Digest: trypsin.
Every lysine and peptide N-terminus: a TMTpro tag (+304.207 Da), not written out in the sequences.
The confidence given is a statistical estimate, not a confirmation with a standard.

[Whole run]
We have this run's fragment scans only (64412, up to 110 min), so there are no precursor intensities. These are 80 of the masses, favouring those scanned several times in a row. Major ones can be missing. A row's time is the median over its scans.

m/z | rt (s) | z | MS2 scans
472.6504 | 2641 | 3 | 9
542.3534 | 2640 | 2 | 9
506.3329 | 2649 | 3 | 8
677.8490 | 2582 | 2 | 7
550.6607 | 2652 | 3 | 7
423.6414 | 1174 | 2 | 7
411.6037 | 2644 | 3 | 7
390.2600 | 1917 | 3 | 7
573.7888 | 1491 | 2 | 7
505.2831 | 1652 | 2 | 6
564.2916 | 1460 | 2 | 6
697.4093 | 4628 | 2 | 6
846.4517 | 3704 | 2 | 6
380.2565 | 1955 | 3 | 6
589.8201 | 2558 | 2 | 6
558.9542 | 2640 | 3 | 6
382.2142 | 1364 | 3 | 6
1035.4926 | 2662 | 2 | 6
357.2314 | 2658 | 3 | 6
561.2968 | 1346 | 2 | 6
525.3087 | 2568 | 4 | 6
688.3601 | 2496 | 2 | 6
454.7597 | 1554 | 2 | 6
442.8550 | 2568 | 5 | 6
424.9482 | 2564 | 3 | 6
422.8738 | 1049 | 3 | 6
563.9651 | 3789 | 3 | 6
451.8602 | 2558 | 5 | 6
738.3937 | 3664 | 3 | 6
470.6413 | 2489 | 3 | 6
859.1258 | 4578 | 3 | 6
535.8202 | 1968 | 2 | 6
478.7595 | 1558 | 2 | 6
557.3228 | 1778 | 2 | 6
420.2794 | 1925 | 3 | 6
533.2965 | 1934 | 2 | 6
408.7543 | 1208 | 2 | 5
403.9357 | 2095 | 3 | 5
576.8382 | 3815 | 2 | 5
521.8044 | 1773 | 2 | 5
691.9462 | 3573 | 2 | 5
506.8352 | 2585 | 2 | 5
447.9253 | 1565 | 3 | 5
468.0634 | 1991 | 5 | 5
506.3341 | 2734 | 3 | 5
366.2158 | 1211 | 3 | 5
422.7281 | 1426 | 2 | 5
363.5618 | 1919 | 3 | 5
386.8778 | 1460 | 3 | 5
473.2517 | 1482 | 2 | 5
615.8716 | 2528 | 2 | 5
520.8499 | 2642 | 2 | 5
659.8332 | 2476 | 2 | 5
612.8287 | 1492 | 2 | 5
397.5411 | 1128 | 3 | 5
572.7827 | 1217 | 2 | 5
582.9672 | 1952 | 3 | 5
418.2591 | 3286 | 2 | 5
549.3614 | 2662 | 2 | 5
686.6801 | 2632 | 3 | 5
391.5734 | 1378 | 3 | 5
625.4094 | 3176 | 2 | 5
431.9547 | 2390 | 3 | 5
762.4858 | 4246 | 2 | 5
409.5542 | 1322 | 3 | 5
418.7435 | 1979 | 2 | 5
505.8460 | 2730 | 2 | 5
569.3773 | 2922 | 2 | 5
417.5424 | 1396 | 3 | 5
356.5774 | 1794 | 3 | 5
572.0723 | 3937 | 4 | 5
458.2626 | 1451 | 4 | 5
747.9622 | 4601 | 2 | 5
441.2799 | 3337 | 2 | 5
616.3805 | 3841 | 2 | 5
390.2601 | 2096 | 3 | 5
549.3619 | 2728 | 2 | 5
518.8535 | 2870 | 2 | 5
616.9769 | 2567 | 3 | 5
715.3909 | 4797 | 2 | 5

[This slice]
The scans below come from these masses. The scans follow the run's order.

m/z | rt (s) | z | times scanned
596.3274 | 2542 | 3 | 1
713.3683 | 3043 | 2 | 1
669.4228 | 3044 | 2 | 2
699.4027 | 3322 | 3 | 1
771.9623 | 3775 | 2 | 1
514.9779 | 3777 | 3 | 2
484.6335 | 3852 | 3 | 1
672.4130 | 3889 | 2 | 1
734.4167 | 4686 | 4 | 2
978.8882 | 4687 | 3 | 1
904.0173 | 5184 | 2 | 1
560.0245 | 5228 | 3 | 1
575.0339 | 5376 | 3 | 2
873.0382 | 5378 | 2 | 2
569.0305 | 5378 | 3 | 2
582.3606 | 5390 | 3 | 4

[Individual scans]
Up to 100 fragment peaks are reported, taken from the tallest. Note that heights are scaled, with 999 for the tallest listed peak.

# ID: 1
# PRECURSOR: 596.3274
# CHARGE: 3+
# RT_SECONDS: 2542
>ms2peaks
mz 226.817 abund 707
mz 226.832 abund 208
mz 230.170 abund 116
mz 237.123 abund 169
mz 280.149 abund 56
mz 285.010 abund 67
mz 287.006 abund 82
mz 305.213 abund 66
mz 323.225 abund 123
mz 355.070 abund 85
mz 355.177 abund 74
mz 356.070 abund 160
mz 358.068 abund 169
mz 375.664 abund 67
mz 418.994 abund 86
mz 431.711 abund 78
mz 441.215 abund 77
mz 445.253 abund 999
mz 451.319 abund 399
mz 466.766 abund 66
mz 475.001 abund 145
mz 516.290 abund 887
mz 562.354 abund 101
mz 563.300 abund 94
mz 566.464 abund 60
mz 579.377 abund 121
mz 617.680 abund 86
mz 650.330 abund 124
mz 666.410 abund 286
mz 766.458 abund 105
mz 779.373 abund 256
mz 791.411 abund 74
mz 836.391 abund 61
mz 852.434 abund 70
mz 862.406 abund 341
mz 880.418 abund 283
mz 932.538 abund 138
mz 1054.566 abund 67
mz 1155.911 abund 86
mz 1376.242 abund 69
Fragment matches: 451.32 -> y(1) | 579.38 -> y(2) | 666.41 -> y(3) | 563.30 -> b(2) | 650.33 -> b(3) | 779.37 -> b(4) | 880.42 -> b(5) | 562.35 -> y(2)-NH3 | 862.41 -> b(5)-H2O | 305.21 -> intact tag
Candidate: EESETLQSQK
How sure: high, 98%

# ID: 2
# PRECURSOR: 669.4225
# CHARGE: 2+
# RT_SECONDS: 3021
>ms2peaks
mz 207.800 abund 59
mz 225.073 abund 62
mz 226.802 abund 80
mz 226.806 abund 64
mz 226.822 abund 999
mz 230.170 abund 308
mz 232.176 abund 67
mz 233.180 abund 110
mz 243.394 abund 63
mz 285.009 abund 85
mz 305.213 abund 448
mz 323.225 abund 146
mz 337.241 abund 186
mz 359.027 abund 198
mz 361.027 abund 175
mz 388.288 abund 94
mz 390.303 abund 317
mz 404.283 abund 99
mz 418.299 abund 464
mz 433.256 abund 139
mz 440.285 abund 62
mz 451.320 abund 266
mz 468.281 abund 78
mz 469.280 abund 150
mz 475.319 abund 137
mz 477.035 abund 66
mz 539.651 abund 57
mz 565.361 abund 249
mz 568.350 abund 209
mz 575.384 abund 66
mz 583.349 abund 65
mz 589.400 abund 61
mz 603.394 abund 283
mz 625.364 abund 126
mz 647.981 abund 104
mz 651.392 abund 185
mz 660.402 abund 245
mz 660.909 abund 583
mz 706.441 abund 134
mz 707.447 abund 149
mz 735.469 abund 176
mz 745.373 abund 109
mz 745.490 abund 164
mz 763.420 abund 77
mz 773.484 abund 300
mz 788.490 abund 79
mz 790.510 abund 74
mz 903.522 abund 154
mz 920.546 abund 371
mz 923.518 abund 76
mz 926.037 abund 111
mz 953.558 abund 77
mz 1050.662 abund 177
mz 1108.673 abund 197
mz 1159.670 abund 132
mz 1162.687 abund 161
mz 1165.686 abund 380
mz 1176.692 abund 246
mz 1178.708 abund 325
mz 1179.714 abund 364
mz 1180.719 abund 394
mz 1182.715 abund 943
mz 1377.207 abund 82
Fragment matches: 565.36 -> y(2) | 735.47 -> y(4) | 920.55 -> y(6) | 418.30 -> b(1) | 475.32 -> b(2) | 660.40 -> b(4) | 773.48 -> b(5) | 603.39 -> b(6)++ | 903.52 -> y(6)-NH3 | 390.30 -> a(1) | 575.38 -> a(3) | 745.49 -> a(5) | 660.91 -> p-NH3++ | 305.21 -> intact tag
Candidate: IGQGIKN
How sure: medium, 80%

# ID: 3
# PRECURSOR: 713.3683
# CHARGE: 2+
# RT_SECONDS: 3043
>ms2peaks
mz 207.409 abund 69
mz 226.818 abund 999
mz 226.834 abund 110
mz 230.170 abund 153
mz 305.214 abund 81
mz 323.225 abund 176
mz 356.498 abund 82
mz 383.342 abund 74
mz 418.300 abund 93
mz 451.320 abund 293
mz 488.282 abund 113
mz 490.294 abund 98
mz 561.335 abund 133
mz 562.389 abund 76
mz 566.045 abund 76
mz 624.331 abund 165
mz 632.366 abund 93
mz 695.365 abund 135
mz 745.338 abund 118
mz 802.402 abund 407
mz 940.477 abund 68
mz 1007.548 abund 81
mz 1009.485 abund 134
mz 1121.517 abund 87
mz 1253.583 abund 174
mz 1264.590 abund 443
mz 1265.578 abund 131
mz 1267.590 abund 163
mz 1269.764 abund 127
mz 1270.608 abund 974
Fragment matches: 488.28 -> y(4) | 802.40 -> y(7) | 624.33 -> b(3) | 695.37 -> b(4) | 1009.49 -> b(7) | 305.21 -> intact tag
Candidate: GFDANEAIER
How sure: medium, 80%

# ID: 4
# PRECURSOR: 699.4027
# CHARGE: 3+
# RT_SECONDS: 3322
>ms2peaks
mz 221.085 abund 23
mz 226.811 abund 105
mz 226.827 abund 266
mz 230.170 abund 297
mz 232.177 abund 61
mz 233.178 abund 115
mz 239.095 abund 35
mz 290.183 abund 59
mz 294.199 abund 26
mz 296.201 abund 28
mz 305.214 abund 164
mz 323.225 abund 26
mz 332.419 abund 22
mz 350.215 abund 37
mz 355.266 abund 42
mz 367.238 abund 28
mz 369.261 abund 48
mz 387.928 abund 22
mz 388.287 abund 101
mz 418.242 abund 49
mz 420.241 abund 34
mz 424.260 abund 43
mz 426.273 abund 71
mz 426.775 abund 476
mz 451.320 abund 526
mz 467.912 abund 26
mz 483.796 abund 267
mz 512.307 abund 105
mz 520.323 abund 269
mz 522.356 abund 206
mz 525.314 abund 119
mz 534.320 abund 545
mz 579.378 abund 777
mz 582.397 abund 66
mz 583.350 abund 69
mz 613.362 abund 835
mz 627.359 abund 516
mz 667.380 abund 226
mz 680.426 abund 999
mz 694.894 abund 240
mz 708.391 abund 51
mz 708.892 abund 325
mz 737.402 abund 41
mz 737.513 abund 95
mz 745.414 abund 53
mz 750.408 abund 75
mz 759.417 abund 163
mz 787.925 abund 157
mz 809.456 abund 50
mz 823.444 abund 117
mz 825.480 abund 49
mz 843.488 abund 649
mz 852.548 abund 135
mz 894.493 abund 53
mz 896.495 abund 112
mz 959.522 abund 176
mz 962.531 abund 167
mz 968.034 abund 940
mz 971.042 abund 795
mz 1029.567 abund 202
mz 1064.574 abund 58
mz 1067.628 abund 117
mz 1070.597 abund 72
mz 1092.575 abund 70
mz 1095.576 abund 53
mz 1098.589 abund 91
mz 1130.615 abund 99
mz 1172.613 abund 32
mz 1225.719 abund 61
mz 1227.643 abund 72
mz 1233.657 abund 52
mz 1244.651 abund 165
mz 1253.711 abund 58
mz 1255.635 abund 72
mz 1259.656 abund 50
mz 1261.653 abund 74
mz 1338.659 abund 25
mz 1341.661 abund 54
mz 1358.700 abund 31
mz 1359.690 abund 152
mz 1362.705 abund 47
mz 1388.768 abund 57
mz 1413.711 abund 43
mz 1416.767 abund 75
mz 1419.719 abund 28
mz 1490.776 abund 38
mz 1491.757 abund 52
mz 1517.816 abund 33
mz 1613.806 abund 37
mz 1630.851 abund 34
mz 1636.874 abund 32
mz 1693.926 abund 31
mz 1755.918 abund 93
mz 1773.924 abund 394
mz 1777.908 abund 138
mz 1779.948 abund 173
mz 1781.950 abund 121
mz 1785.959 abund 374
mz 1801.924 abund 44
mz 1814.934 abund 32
Fragment matches: 451.32 -> y(1) | 522.36 -> y(2) | 579.38 -> y(3) | 680.43 -> y(4) | 843.49 -> y(5) | 1029.57 -> y(6) | 1130.62 -> y(7) | 1244.65 -> y(8) | 1359.69 -> y(9) | 737.51 -> b(1) | 369.26 -> b(1)++ | 852.55 -> b(2) | 426.78 -> b(2)++ | 483.80 -> b(3)++ | 1067.63 -> b(4) | 534.32 -> b(4)++ | 1253.71 -> b(5) | 627.36 -> b(5)++ | 1416.77 -> b(6) | 708.89 -> b(6)++ | 1517.82 -> b(7) | 759.42 -> b(7)++ | 787.93 -> b(8)++ | 823.44 -> b(9)++ | 825.48 -> y(5)-H2O | 525.31 -> b(4)-H2O++ | 750.41 -> b(7)-H2O++ | 1225.72 -> a(5) | 305.21 -> intact tag
Candidate: KDNTWYTGAK
How sure: high, 99%

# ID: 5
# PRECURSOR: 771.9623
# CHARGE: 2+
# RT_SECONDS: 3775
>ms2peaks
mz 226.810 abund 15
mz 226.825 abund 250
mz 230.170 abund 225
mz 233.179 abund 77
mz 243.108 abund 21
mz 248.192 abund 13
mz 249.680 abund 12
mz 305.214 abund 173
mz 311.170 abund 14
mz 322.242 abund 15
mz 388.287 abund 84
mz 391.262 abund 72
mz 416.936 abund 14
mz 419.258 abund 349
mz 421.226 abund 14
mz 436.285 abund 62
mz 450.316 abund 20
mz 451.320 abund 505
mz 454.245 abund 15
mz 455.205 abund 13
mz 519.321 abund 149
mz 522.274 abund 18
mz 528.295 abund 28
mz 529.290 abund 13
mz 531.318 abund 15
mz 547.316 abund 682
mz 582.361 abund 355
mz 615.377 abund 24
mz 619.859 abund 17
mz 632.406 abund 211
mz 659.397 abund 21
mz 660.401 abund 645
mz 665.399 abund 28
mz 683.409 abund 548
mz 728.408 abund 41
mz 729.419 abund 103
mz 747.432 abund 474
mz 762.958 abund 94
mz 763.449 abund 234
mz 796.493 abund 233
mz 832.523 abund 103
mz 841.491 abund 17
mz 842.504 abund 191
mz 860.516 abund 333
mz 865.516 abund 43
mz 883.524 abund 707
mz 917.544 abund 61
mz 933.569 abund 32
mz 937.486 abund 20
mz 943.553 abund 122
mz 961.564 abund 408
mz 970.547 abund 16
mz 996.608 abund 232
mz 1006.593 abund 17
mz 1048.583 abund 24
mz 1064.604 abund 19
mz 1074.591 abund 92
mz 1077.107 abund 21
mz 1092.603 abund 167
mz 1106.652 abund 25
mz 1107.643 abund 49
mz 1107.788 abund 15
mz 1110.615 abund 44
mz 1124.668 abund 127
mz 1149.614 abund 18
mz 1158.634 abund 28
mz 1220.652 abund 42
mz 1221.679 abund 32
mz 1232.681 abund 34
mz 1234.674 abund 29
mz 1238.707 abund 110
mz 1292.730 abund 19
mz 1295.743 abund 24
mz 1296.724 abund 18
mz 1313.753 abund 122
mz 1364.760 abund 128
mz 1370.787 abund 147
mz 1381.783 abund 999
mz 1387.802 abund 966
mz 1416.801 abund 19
Fragment matches: 451.32 -> y(1) | 582.36 -> y(2) | 683.41 -> y(3) | 796.49 -> y(4) | 883.52 -> y(5) | 996.61 -> y(6) | 1124.67 -> y(7) | 419.26 -> b(1) | 547.32 -> b(2) | 660.40 -> b(3) | 747.43 -> b(4) | 860.52 -> b(5) | 961.56 -> b(6) | 1092.60 -> b(7) | 665.40 -> y(3)-H2O | 865.52 -> y(5)-H2O | 1106.65 -> y(7)-H2O | 1107.64 -> y(7)-NH3 | 729.42 -> b(4)-H2O | 842.50 -> b(5)-H2O | 943.55 -> b(6)-H2O | 1074.59 -> b(7)-H2O | 391.26 -> a(1) | 519.32 -> a(2) | 632.41 -> a(3) | 832.52 -> a(5) | 933.57 -> a(6) | 1064.60 -> a(7) | 762.96 -> p-H2O++ | 763.45 -> p-NH3++ | 305.21 -> intact tag
Candidate: NQISLTMK
How sure: high, 99%

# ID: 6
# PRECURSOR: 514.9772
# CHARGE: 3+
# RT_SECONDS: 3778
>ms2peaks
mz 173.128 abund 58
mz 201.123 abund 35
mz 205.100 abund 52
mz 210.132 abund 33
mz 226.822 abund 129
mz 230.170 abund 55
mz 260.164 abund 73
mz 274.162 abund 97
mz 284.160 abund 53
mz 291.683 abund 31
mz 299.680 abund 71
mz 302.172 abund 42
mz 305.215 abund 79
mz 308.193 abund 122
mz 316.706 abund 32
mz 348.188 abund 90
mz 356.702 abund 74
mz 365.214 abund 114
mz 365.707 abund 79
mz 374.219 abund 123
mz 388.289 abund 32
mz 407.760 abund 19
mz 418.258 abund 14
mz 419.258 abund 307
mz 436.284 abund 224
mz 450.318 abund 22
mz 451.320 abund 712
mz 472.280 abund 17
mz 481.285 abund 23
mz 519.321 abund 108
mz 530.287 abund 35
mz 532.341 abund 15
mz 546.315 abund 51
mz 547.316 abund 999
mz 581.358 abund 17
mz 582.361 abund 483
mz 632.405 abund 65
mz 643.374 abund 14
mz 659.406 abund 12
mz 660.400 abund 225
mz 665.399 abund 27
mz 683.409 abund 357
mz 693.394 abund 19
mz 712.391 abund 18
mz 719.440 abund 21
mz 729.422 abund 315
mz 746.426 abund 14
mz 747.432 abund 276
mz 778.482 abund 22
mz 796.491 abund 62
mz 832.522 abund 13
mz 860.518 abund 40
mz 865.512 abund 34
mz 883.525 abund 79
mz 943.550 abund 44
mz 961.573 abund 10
The same neutral mass as scan 5, in a different charge state and at about the same time. The peaks in common include scan 5's b(4), b(5), b(6), y(1), y(2), y(3), y(4) and y(5).
Fragment matches: 451.32 -> y(1) | 582.36 -> y(2) | 291.68 -> y(2)++ | 683.41 -> y(3) | 796.49 -> y(4) | 883.53 -> y(5) | 419.26 -> b(1) | 547.32 -> b(2) | 660.40 -> b(3) | 747.43 -> b(4) | 860.52 -> b(5) | 961.57 -> b(6) | 665.40 -> y(3)-H2O | 778.48 -> y(4)-H2O | 865.51 -> y(5)-H2O | 530.29 -> b(2)-NH3 | 643.37 -> b(3)-NH3 | 729.42 -> b(4)-H2O | 943.55 -> b(6)-H2O | 519.32 -> a(2) | 632.41 -> a(3) | 719.44 -> a(4) | 832.52 -> a(5) | 173.13 -> IS-CO internal | 201.12 -> IS internal | 284.16 -> SLT-H2O internal | 302.17 -> SLT internal | 305.22 -> intact tag
Candidate: NQISLTMK
How sure: high, 99%

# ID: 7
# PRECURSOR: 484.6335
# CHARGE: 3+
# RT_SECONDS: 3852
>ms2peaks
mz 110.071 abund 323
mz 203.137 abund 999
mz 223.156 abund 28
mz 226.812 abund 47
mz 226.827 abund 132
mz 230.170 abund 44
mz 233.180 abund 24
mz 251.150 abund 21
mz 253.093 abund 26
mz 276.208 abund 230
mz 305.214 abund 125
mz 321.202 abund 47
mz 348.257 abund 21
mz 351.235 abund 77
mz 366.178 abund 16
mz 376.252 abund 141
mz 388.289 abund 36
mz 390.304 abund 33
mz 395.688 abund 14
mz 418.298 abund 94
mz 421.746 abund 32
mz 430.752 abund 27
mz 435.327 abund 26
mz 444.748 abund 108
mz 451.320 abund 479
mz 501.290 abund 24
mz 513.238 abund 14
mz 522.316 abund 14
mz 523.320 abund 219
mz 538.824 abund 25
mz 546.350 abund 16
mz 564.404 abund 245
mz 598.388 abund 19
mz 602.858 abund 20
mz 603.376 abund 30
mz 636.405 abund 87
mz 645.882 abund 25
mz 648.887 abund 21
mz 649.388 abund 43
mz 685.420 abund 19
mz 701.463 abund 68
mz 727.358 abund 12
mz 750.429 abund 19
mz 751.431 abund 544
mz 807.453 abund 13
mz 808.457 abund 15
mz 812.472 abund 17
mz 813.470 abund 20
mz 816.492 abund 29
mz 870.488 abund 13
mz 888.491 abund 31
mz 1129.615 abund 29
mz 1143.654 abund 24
Fragment matches: 451.32 -> y(1) | 564.40 -> y(2) | 701.46 -> y(3) | 351.24 -> y(3)++ | 816.49 -> y(4) | 538.82 -> y(6)++ | 376.25 -> b(1) | 523.32 -> b(2) | 636.41 -> b(3) | 751.43 -> b(4) | 888.49 -> b(5) | 444.75 -> b(5)++ | 501.29 -> b(6)++ | 348.26 -> a(1) | 223.16 -> HL-CO internal | 251.15 -> HL internal | 253.09 -> DH internal | 366.18 -> IDH internal | 110.07 -> imm H | 305.21 -> intact tag
Candidate: AFIDHLK
How sure: high, 99%

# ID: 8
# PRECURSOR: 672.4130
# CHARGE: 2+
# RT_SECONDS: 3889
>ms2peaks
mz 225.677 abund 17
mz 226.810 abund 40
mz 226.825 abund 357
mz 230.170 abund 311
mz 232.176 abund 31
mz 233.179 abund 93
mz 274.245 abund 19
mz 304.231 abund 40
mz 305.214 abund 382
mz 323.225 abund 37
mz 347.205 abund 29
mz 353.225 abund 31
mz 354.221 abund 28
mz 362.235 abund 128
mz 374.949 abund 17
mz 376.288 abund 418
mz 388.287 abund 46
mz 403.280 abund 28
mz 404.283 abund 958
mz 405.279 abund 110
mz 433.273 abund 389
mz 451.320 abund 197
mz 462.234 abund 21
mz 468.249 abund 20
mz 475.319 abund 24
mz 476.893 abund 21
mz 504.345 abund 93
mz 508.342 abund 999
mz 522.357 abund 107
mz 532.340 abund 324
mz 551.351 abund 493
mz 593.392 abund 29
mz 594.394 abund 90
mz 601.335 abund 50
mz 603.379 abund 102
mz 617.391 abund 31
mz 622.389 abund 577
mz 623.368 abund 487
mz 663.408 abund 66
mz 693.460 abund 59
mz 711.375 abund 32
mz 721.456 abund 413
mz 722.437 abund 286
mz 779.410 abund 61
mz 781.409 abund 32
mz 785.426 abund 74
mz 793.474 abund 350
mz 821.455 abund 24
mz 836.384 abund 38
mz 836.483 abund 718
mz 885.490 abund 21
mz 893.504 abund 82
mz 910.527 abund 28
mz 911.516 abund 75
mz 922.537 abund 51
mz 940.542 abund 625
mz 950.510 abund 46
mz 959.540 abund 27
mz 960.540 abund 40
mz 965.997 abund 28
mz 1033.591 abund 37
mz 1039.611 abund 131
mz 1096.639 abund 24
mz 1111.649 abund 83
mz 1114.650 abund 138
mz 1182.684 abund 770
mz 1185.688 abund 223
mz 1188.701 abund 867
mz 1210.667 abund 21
Fragment matches: 451.32 -> y(1) | 508.34 -> y(2) | 623.37 -> y(3) | 722.44 -> y(4) | 793.47 -> y(5) | 940.54 -> y(6) | 404.28 -> b(1) | 551.35 -> b(2) | 622.39 -> b(3) | 721.46 -> b(4) | 836.48 -> b(5) | 893.50 -> b(6) | 922.54 -> y(6)-H2O | 376.29 -> a(1) | 594.39 -> a(3) | 693.46 -> a(4) | 663.41 -> p-H2O++ | 305.21 -> intact tag
Candidate: VFAVDGK
How sure: high, 99%

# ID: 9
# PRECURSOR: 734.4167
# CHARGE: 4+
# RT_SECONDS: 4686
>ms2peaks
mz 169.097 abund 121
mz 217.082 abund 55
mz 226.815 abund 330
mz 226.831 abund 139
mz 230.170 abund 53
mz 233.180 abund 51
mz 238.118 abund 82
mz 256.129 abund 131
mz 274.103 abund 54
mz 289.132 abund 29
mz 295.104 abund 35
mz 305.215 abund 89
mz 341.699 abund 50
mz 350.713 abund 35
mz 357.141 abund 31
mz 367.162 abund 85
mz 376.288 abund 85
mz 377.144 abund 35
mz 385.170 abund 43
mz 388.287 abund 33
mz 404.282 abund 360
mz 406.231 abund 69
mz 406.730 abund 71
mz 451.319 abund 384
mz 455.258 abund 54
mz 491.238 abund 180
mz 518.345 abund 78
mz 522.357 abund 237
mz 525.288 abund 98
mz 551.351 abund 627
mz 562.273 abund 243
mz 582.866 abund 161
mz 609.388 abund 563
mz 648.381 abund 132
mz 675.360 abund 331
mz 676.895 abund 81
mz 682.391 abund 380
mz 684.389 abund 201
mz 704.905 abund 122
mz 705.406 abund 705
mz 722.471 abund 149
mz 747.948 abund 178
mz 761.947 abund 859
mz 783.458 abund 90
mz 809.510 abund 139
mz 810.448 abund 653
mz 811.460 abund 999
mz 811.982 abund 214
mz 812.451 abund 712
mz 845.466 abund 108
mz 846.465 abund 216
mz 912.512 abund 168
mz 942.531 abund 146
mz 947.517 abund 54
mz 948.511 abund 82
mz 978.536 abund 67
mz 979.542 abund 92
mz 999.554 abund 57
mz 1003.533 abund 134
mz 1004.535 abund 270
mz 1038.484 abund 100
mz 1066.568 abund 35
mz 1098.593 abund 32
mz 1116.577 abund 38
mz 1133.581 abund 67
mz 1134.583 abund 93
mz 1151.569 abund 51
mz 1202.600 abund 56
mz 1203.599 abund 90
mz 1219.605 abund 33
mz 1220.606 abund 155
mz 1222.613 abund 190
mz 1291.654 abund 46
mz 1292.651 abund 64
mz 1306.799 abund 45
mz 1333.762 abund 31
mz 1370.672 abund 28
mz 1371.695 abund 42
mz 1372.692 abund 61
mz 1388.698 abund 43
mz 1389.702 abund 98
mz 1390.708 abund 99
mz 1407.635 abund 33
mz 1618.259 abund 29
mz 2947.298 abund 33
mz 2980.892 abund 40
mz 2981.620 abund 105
Fragment matches: 451.32 -> y(1) | 522.36 -> y(2) | 609.39 -> y(3) | 722.47 -> y(4) | 809.51 -> y(5) | 518.35 -> b(4)++ | 582.87 -> b(5)++ | 648.38 -> b(6)++ | 676.90 -> b(7)++ | 705.41 -> b(8)++ | 761.95 -> b(9)++ | 942.53 -> b(12)++ | 999.55 -> b(13)++ | 1098.59 -> b(15)-NH3++ | 377.14 -> FDN internal | 305.22 -> intact tag
Candidate: GKQLEMGGLVFDNQSLSAK
How sure: high, 99%
Apparently also in the isolation window: VFMQPASEGTGIIAGGAMR (3+, m/z 733.05): 491.24 -> y(5) | 551.35 -> b(2) | 562.27 -> y(6) | 675.36 -> y(7) | 682.39 -> b(3) | 810.45 -> b(4) | 845.47 -> y(9) | 978.54 -> b(6) | 1003.53 -> y(11) | 1219.61 -> y(13)

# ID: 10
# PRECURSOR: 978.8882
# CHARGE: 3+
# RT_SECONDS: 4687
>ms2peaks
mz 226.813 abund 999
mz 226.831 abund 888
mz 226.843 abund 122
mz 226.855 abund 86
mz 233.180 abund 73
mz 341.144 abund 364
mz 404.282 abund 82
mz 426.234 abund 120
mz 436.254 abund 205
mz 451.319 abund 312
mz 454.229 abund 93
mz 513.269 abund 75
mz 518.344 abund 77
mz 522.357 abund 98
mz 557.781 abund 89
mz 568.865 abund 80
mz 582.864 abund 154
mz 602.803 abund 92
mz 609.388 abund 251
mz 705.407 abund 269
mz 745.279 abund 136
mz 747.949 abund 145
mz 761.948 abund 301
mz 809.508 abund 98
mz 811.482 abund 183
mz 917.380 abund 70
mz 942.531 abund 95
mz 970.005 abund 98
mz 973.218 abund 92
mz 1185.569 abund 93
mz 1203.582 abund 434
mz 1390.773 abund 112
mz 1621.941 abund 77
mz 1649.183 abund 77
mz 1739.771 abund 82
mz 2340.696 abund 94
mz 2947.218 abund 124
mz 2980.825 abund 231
The same neutral mass as scan 9, at another charge and at about the same time. Recurring here: scan 9's b(5)++, b(8)++, b(9)++, b(12)++, y(1), y(2), y(3) and y(5).
Fragment matches: 451.32 -> y(1) | 522.36 -> y(2) | 609.39 -> y(3) | 809.51 -> y(5) | 518.34 -> b(4)++ | 582.86 -> b(5)++ | 705.41 -> b(8)++ | 761.95 -> b(9)++ | 811.48 -> b(10)++ | 942.53 -> b(12)++ | 973.22 -> p-NH3+++
Candidate: GKQLEMGGLVFDNQSLSAK
How sure: high, 99%

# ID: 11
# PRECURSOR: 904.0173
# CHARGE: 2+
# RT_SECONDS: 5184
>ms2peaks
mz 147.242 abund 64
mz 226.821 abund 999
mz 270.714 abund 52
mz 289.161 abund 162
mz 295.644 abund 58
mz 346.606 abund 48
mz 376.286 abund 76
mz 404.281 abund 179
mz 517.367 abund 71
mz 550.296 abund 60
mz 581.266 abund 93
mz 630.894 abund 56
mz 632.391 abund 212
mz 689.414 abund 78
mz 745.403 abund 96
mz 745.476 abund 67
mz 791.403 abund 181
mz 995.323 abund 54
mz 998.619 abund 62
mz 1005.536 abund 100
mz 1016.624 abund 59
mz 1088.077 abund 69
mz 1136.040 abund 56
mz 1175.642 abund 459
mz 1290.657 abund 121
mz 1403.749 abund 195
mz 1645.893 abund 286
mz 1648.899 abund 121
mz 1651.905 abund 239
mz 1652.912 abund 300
Fragment matches: 289.16 -> y(2) | 581.27 -> y(4) | 791.40 -> y(6) | 1005.54 -> y(8) | 1175.64 -> y(10) | 1290.66 -> y(11) | 1403.75 -> y(12) | 404.28 -> b(1) | 517.37 -> b(2) | 632.39 -> b(3) | 689.41 -> b(4) | 1016.62 -> b(7) | 998.62 -> b(7)-H2O | 376.29 -> a(1)
Candidate: VLN(+0.98)GITLPIYENR
How sure: high, 99%

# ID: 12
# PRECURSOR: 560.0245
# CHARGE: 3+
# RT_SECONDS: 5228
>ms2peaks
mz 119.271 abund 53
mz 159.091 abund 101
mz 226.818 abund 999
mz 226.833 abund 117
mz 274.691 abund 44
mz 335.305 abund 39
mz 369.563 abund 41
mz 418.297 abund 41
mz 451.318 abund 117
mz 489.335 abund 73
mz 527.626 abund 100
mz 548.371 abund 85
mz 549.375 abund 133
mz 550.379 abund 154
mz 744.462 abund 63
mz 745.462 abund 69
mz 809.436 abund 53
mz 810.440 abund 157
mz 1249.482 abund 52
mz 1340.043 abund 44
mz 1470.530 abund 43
Fragment matches: nothing assigned
Candidate: no reliable match

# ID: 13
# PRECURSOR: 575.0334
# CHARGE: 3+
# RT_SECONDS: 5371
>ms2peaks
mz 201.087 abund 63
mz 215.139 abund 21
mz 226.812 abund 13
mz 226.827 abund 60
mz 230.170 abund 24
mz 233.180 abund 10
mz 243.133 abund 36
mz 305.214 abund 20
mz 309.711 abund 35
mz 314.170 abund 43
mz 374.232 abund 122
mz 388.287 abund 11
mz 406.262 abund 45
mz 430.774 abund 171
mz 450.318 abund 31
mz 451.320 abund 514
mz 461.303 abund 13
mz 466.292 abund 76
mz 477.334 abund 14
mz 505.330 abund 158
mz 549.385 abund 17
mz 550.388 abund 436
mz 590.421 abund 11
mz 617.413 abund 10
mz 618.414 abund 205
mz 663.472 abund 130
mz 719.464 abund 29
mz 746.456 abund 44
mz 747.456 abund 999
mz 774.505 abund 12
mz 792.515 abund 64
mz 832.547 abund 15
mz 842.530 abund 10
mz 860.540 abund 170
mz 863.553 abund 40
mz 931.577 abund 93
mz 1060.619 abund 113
Fragment matches: 451.32 -> y(1) | 550.39 -> y(2) | 663.47 -> y(3) | 792.52 -> y(4) | 863.55 -> y(5) | 406.26 -> b(1) | 505.33 -> b(2) | 618.41 -> b(3) | 747.46 -> b(4) | 860.54 -> b(5) | 931.58 -> b(6) | 1060.62 -> b(7) | 774.51 -> y(4)-H2O | 842.53 -> b(5)-H2O | 477.33 -> a(2) | 590.42 -> a(3) | 719.46 -> a(4) | 832.55 -> a(5) | 201.09 -> AE internal | 215.14 -> LE-CO internal | 243.13 -> LE internal | 314.17 -> EIA internal | 305.21 -> intact tag
Candidate: TVLEIAELVK
How sure: high, 99%

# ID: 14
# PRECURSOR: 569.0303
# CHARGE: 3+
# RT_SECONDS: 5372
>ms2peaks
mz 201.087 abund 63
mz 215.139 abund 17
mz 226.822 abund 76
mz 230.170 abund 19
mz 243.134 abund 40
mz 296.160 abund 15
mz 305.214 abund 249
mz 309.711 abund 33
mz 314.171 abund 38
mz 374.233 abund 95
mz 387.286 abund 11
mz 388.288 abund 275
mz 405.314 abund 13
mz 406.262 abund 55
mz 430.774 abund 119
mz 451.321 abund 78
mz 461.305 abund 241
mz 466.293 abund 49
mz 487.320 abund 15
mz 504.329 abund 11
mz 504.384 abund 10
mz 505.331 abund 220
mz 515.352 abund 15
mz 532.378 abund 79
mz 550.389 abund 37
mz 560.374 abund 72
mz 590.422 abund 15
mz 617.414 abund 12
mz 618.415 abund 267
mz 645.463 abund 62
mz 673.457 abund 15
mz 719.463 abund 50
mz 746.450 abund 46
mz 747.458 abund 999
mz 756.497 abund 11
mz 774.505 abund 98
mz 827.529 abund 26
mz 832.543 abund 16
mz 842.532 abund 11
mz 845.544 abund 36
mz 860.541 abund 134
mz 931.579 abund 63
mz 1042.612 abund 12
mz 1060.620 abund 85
Fragment matches: nothing assigned
Candidate: unknown

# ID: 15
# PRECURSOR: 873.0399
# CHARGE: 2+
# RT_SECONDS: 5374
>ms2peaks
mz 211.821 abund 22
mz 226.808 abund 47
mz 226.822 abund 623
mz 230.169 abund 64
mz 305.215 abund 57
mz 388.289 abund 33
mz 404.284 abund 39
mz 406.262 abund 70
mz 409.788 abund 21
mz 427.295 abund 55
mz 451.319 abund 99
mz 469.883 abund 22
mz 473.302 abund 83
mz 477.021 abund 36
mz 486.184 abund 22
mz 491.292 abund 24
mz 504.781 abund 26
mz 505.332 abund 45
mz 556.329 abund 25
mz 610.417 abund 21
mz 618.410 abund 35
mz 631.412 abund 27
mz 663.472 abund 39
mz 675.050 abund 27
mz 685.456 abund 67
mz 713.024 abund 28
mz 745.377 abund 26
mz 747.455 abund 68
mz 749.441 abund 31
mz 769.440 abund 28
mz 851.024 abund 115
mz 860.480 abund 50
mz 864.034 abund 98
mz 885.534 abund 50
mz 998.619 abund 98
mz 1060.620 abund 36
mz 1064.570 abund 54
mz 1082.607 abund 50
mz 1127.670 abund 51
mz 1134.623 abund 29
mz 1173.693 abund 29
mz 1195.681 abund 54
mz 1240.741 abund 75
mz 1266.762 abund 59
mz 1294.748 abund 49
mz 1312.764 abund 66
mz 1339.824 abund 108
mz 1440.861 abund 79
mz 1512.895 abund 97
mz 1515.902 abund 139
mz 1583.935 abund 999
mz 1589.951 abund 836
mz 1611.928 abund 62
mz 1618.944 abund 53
Compared with scan 13, this peptide measures about 21.99 Da heavier. The peaks in common include that scan's b(1), b(2), b(3), b(4), y(1) and y(3). Moved by the same mass: that scan's b(7) to 1082.61, y(5) to 885.53.
Fragment matches: 451.32 -> y(1) | 663.47 -> y(3) | 885.53 -> y(5) | 998.62 -> y(6) | 1127.67 -> y(7) | 1240.74 -> y(8) | 1339.82 -> y(9) | 406.26 -> b(1) | 505.33 -> b(2) | 618.41 -> b(3) | 747.46 -> b(4) | 1082.61 -> b(7) | 1195.68 -> b(8) | 1294.75 -> b(9) | 491.29 -> y(6)-NH3++ | 1266.76 -> a(9) | 864.03 -> p-H2O++ | 305.22 -> intact tag
Candidate: TVLEIAELVK with a sodium ion in place of a proton (+21.982 Da); the site is not settled
How sure: fairly high, 90%

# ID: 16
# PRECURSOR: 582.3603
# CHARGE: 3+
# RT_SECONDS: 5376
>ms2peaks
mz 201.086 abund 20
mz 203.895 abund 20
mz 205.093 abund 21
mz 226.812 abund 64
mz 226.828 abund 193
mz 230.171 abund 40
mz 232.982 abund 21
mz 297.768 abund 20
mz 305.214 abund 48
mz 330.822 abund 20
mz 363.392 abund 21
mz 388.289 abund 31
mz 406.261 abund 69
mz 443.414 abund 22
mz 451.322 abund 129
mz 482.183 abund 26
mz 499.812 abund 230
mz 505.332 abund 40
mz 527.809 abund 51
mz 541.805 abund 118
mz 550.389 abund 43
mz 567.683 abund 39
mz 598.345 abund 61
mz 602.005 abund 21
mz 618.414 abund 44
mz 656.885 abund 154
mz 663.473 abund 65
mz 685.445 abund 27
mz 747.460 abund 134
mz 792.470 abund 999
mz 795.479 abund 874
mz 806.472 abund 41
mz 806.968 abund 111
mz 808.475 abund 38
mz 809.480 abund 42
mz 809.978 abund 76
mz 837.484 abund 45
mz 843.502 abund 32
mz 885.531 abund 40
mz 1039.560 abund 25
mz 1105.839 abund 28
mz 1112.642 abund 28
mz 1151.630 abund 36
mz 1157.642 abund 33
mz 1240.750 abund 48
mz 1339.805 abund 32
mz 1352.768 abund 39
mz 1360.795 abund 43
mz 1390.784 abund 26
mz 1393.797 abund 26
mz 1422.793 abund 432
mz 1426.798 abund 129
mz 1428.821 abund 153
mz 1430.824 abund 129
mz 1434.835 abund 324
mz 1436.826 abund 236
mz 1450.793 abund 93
Fragment matches: 451.32 -> y(1) | 550.39 -> y(2) | 663.47 -> y(3) | 885.53 -> y(5) | 499.81 -> y(6)++ | 1240.75 -> y(8) | 1339.81 -> y(9) | 406.26 -> b(1) | 505.33 -> b(2) | 618.41 -> b(3) | 747.46 -> b(4) | 305.21 -> intact tag
Candidate: TVLEIAELVK plus a sodium ion in place of a proton (+21.982 Da), site not determined
How sure: low, 40%

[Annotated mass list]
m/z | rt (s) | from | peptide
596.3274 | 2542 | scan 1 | EESETLQSQK
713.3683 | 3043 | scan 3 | GFDANEAIER (uncertain)
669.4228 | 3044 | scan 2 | IGQGIKN (uncertain)
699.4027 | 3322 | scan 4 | KDNTWYTGAK
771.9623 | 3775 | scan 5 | NQISLTMK
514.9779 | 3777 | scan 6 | NQISLTMK
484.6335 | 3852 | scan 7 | AFIDHLK
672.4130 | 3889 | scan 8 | VFAVDGK
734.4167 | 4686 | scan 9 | GKQLEMGGLVFDNQSLSAK
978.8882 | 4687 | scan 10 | GKQLEMGGLVFDNQSLSAK
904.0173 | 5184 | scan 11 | VLN(+0.98)GITLPIYENR
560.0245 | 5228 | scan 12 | unknown
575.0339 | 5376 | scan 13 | TVLEIAELVK
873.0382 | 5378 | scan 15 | TVLEIAELVK plus a sodium ion in place of a proton (+21.982 Da), site not determined
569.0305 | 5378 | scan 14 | unknown
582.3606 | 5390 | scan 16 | TVLEIAELVK + a sodium ion in place of a proton (+21.982 Da) (site open) (only a guess)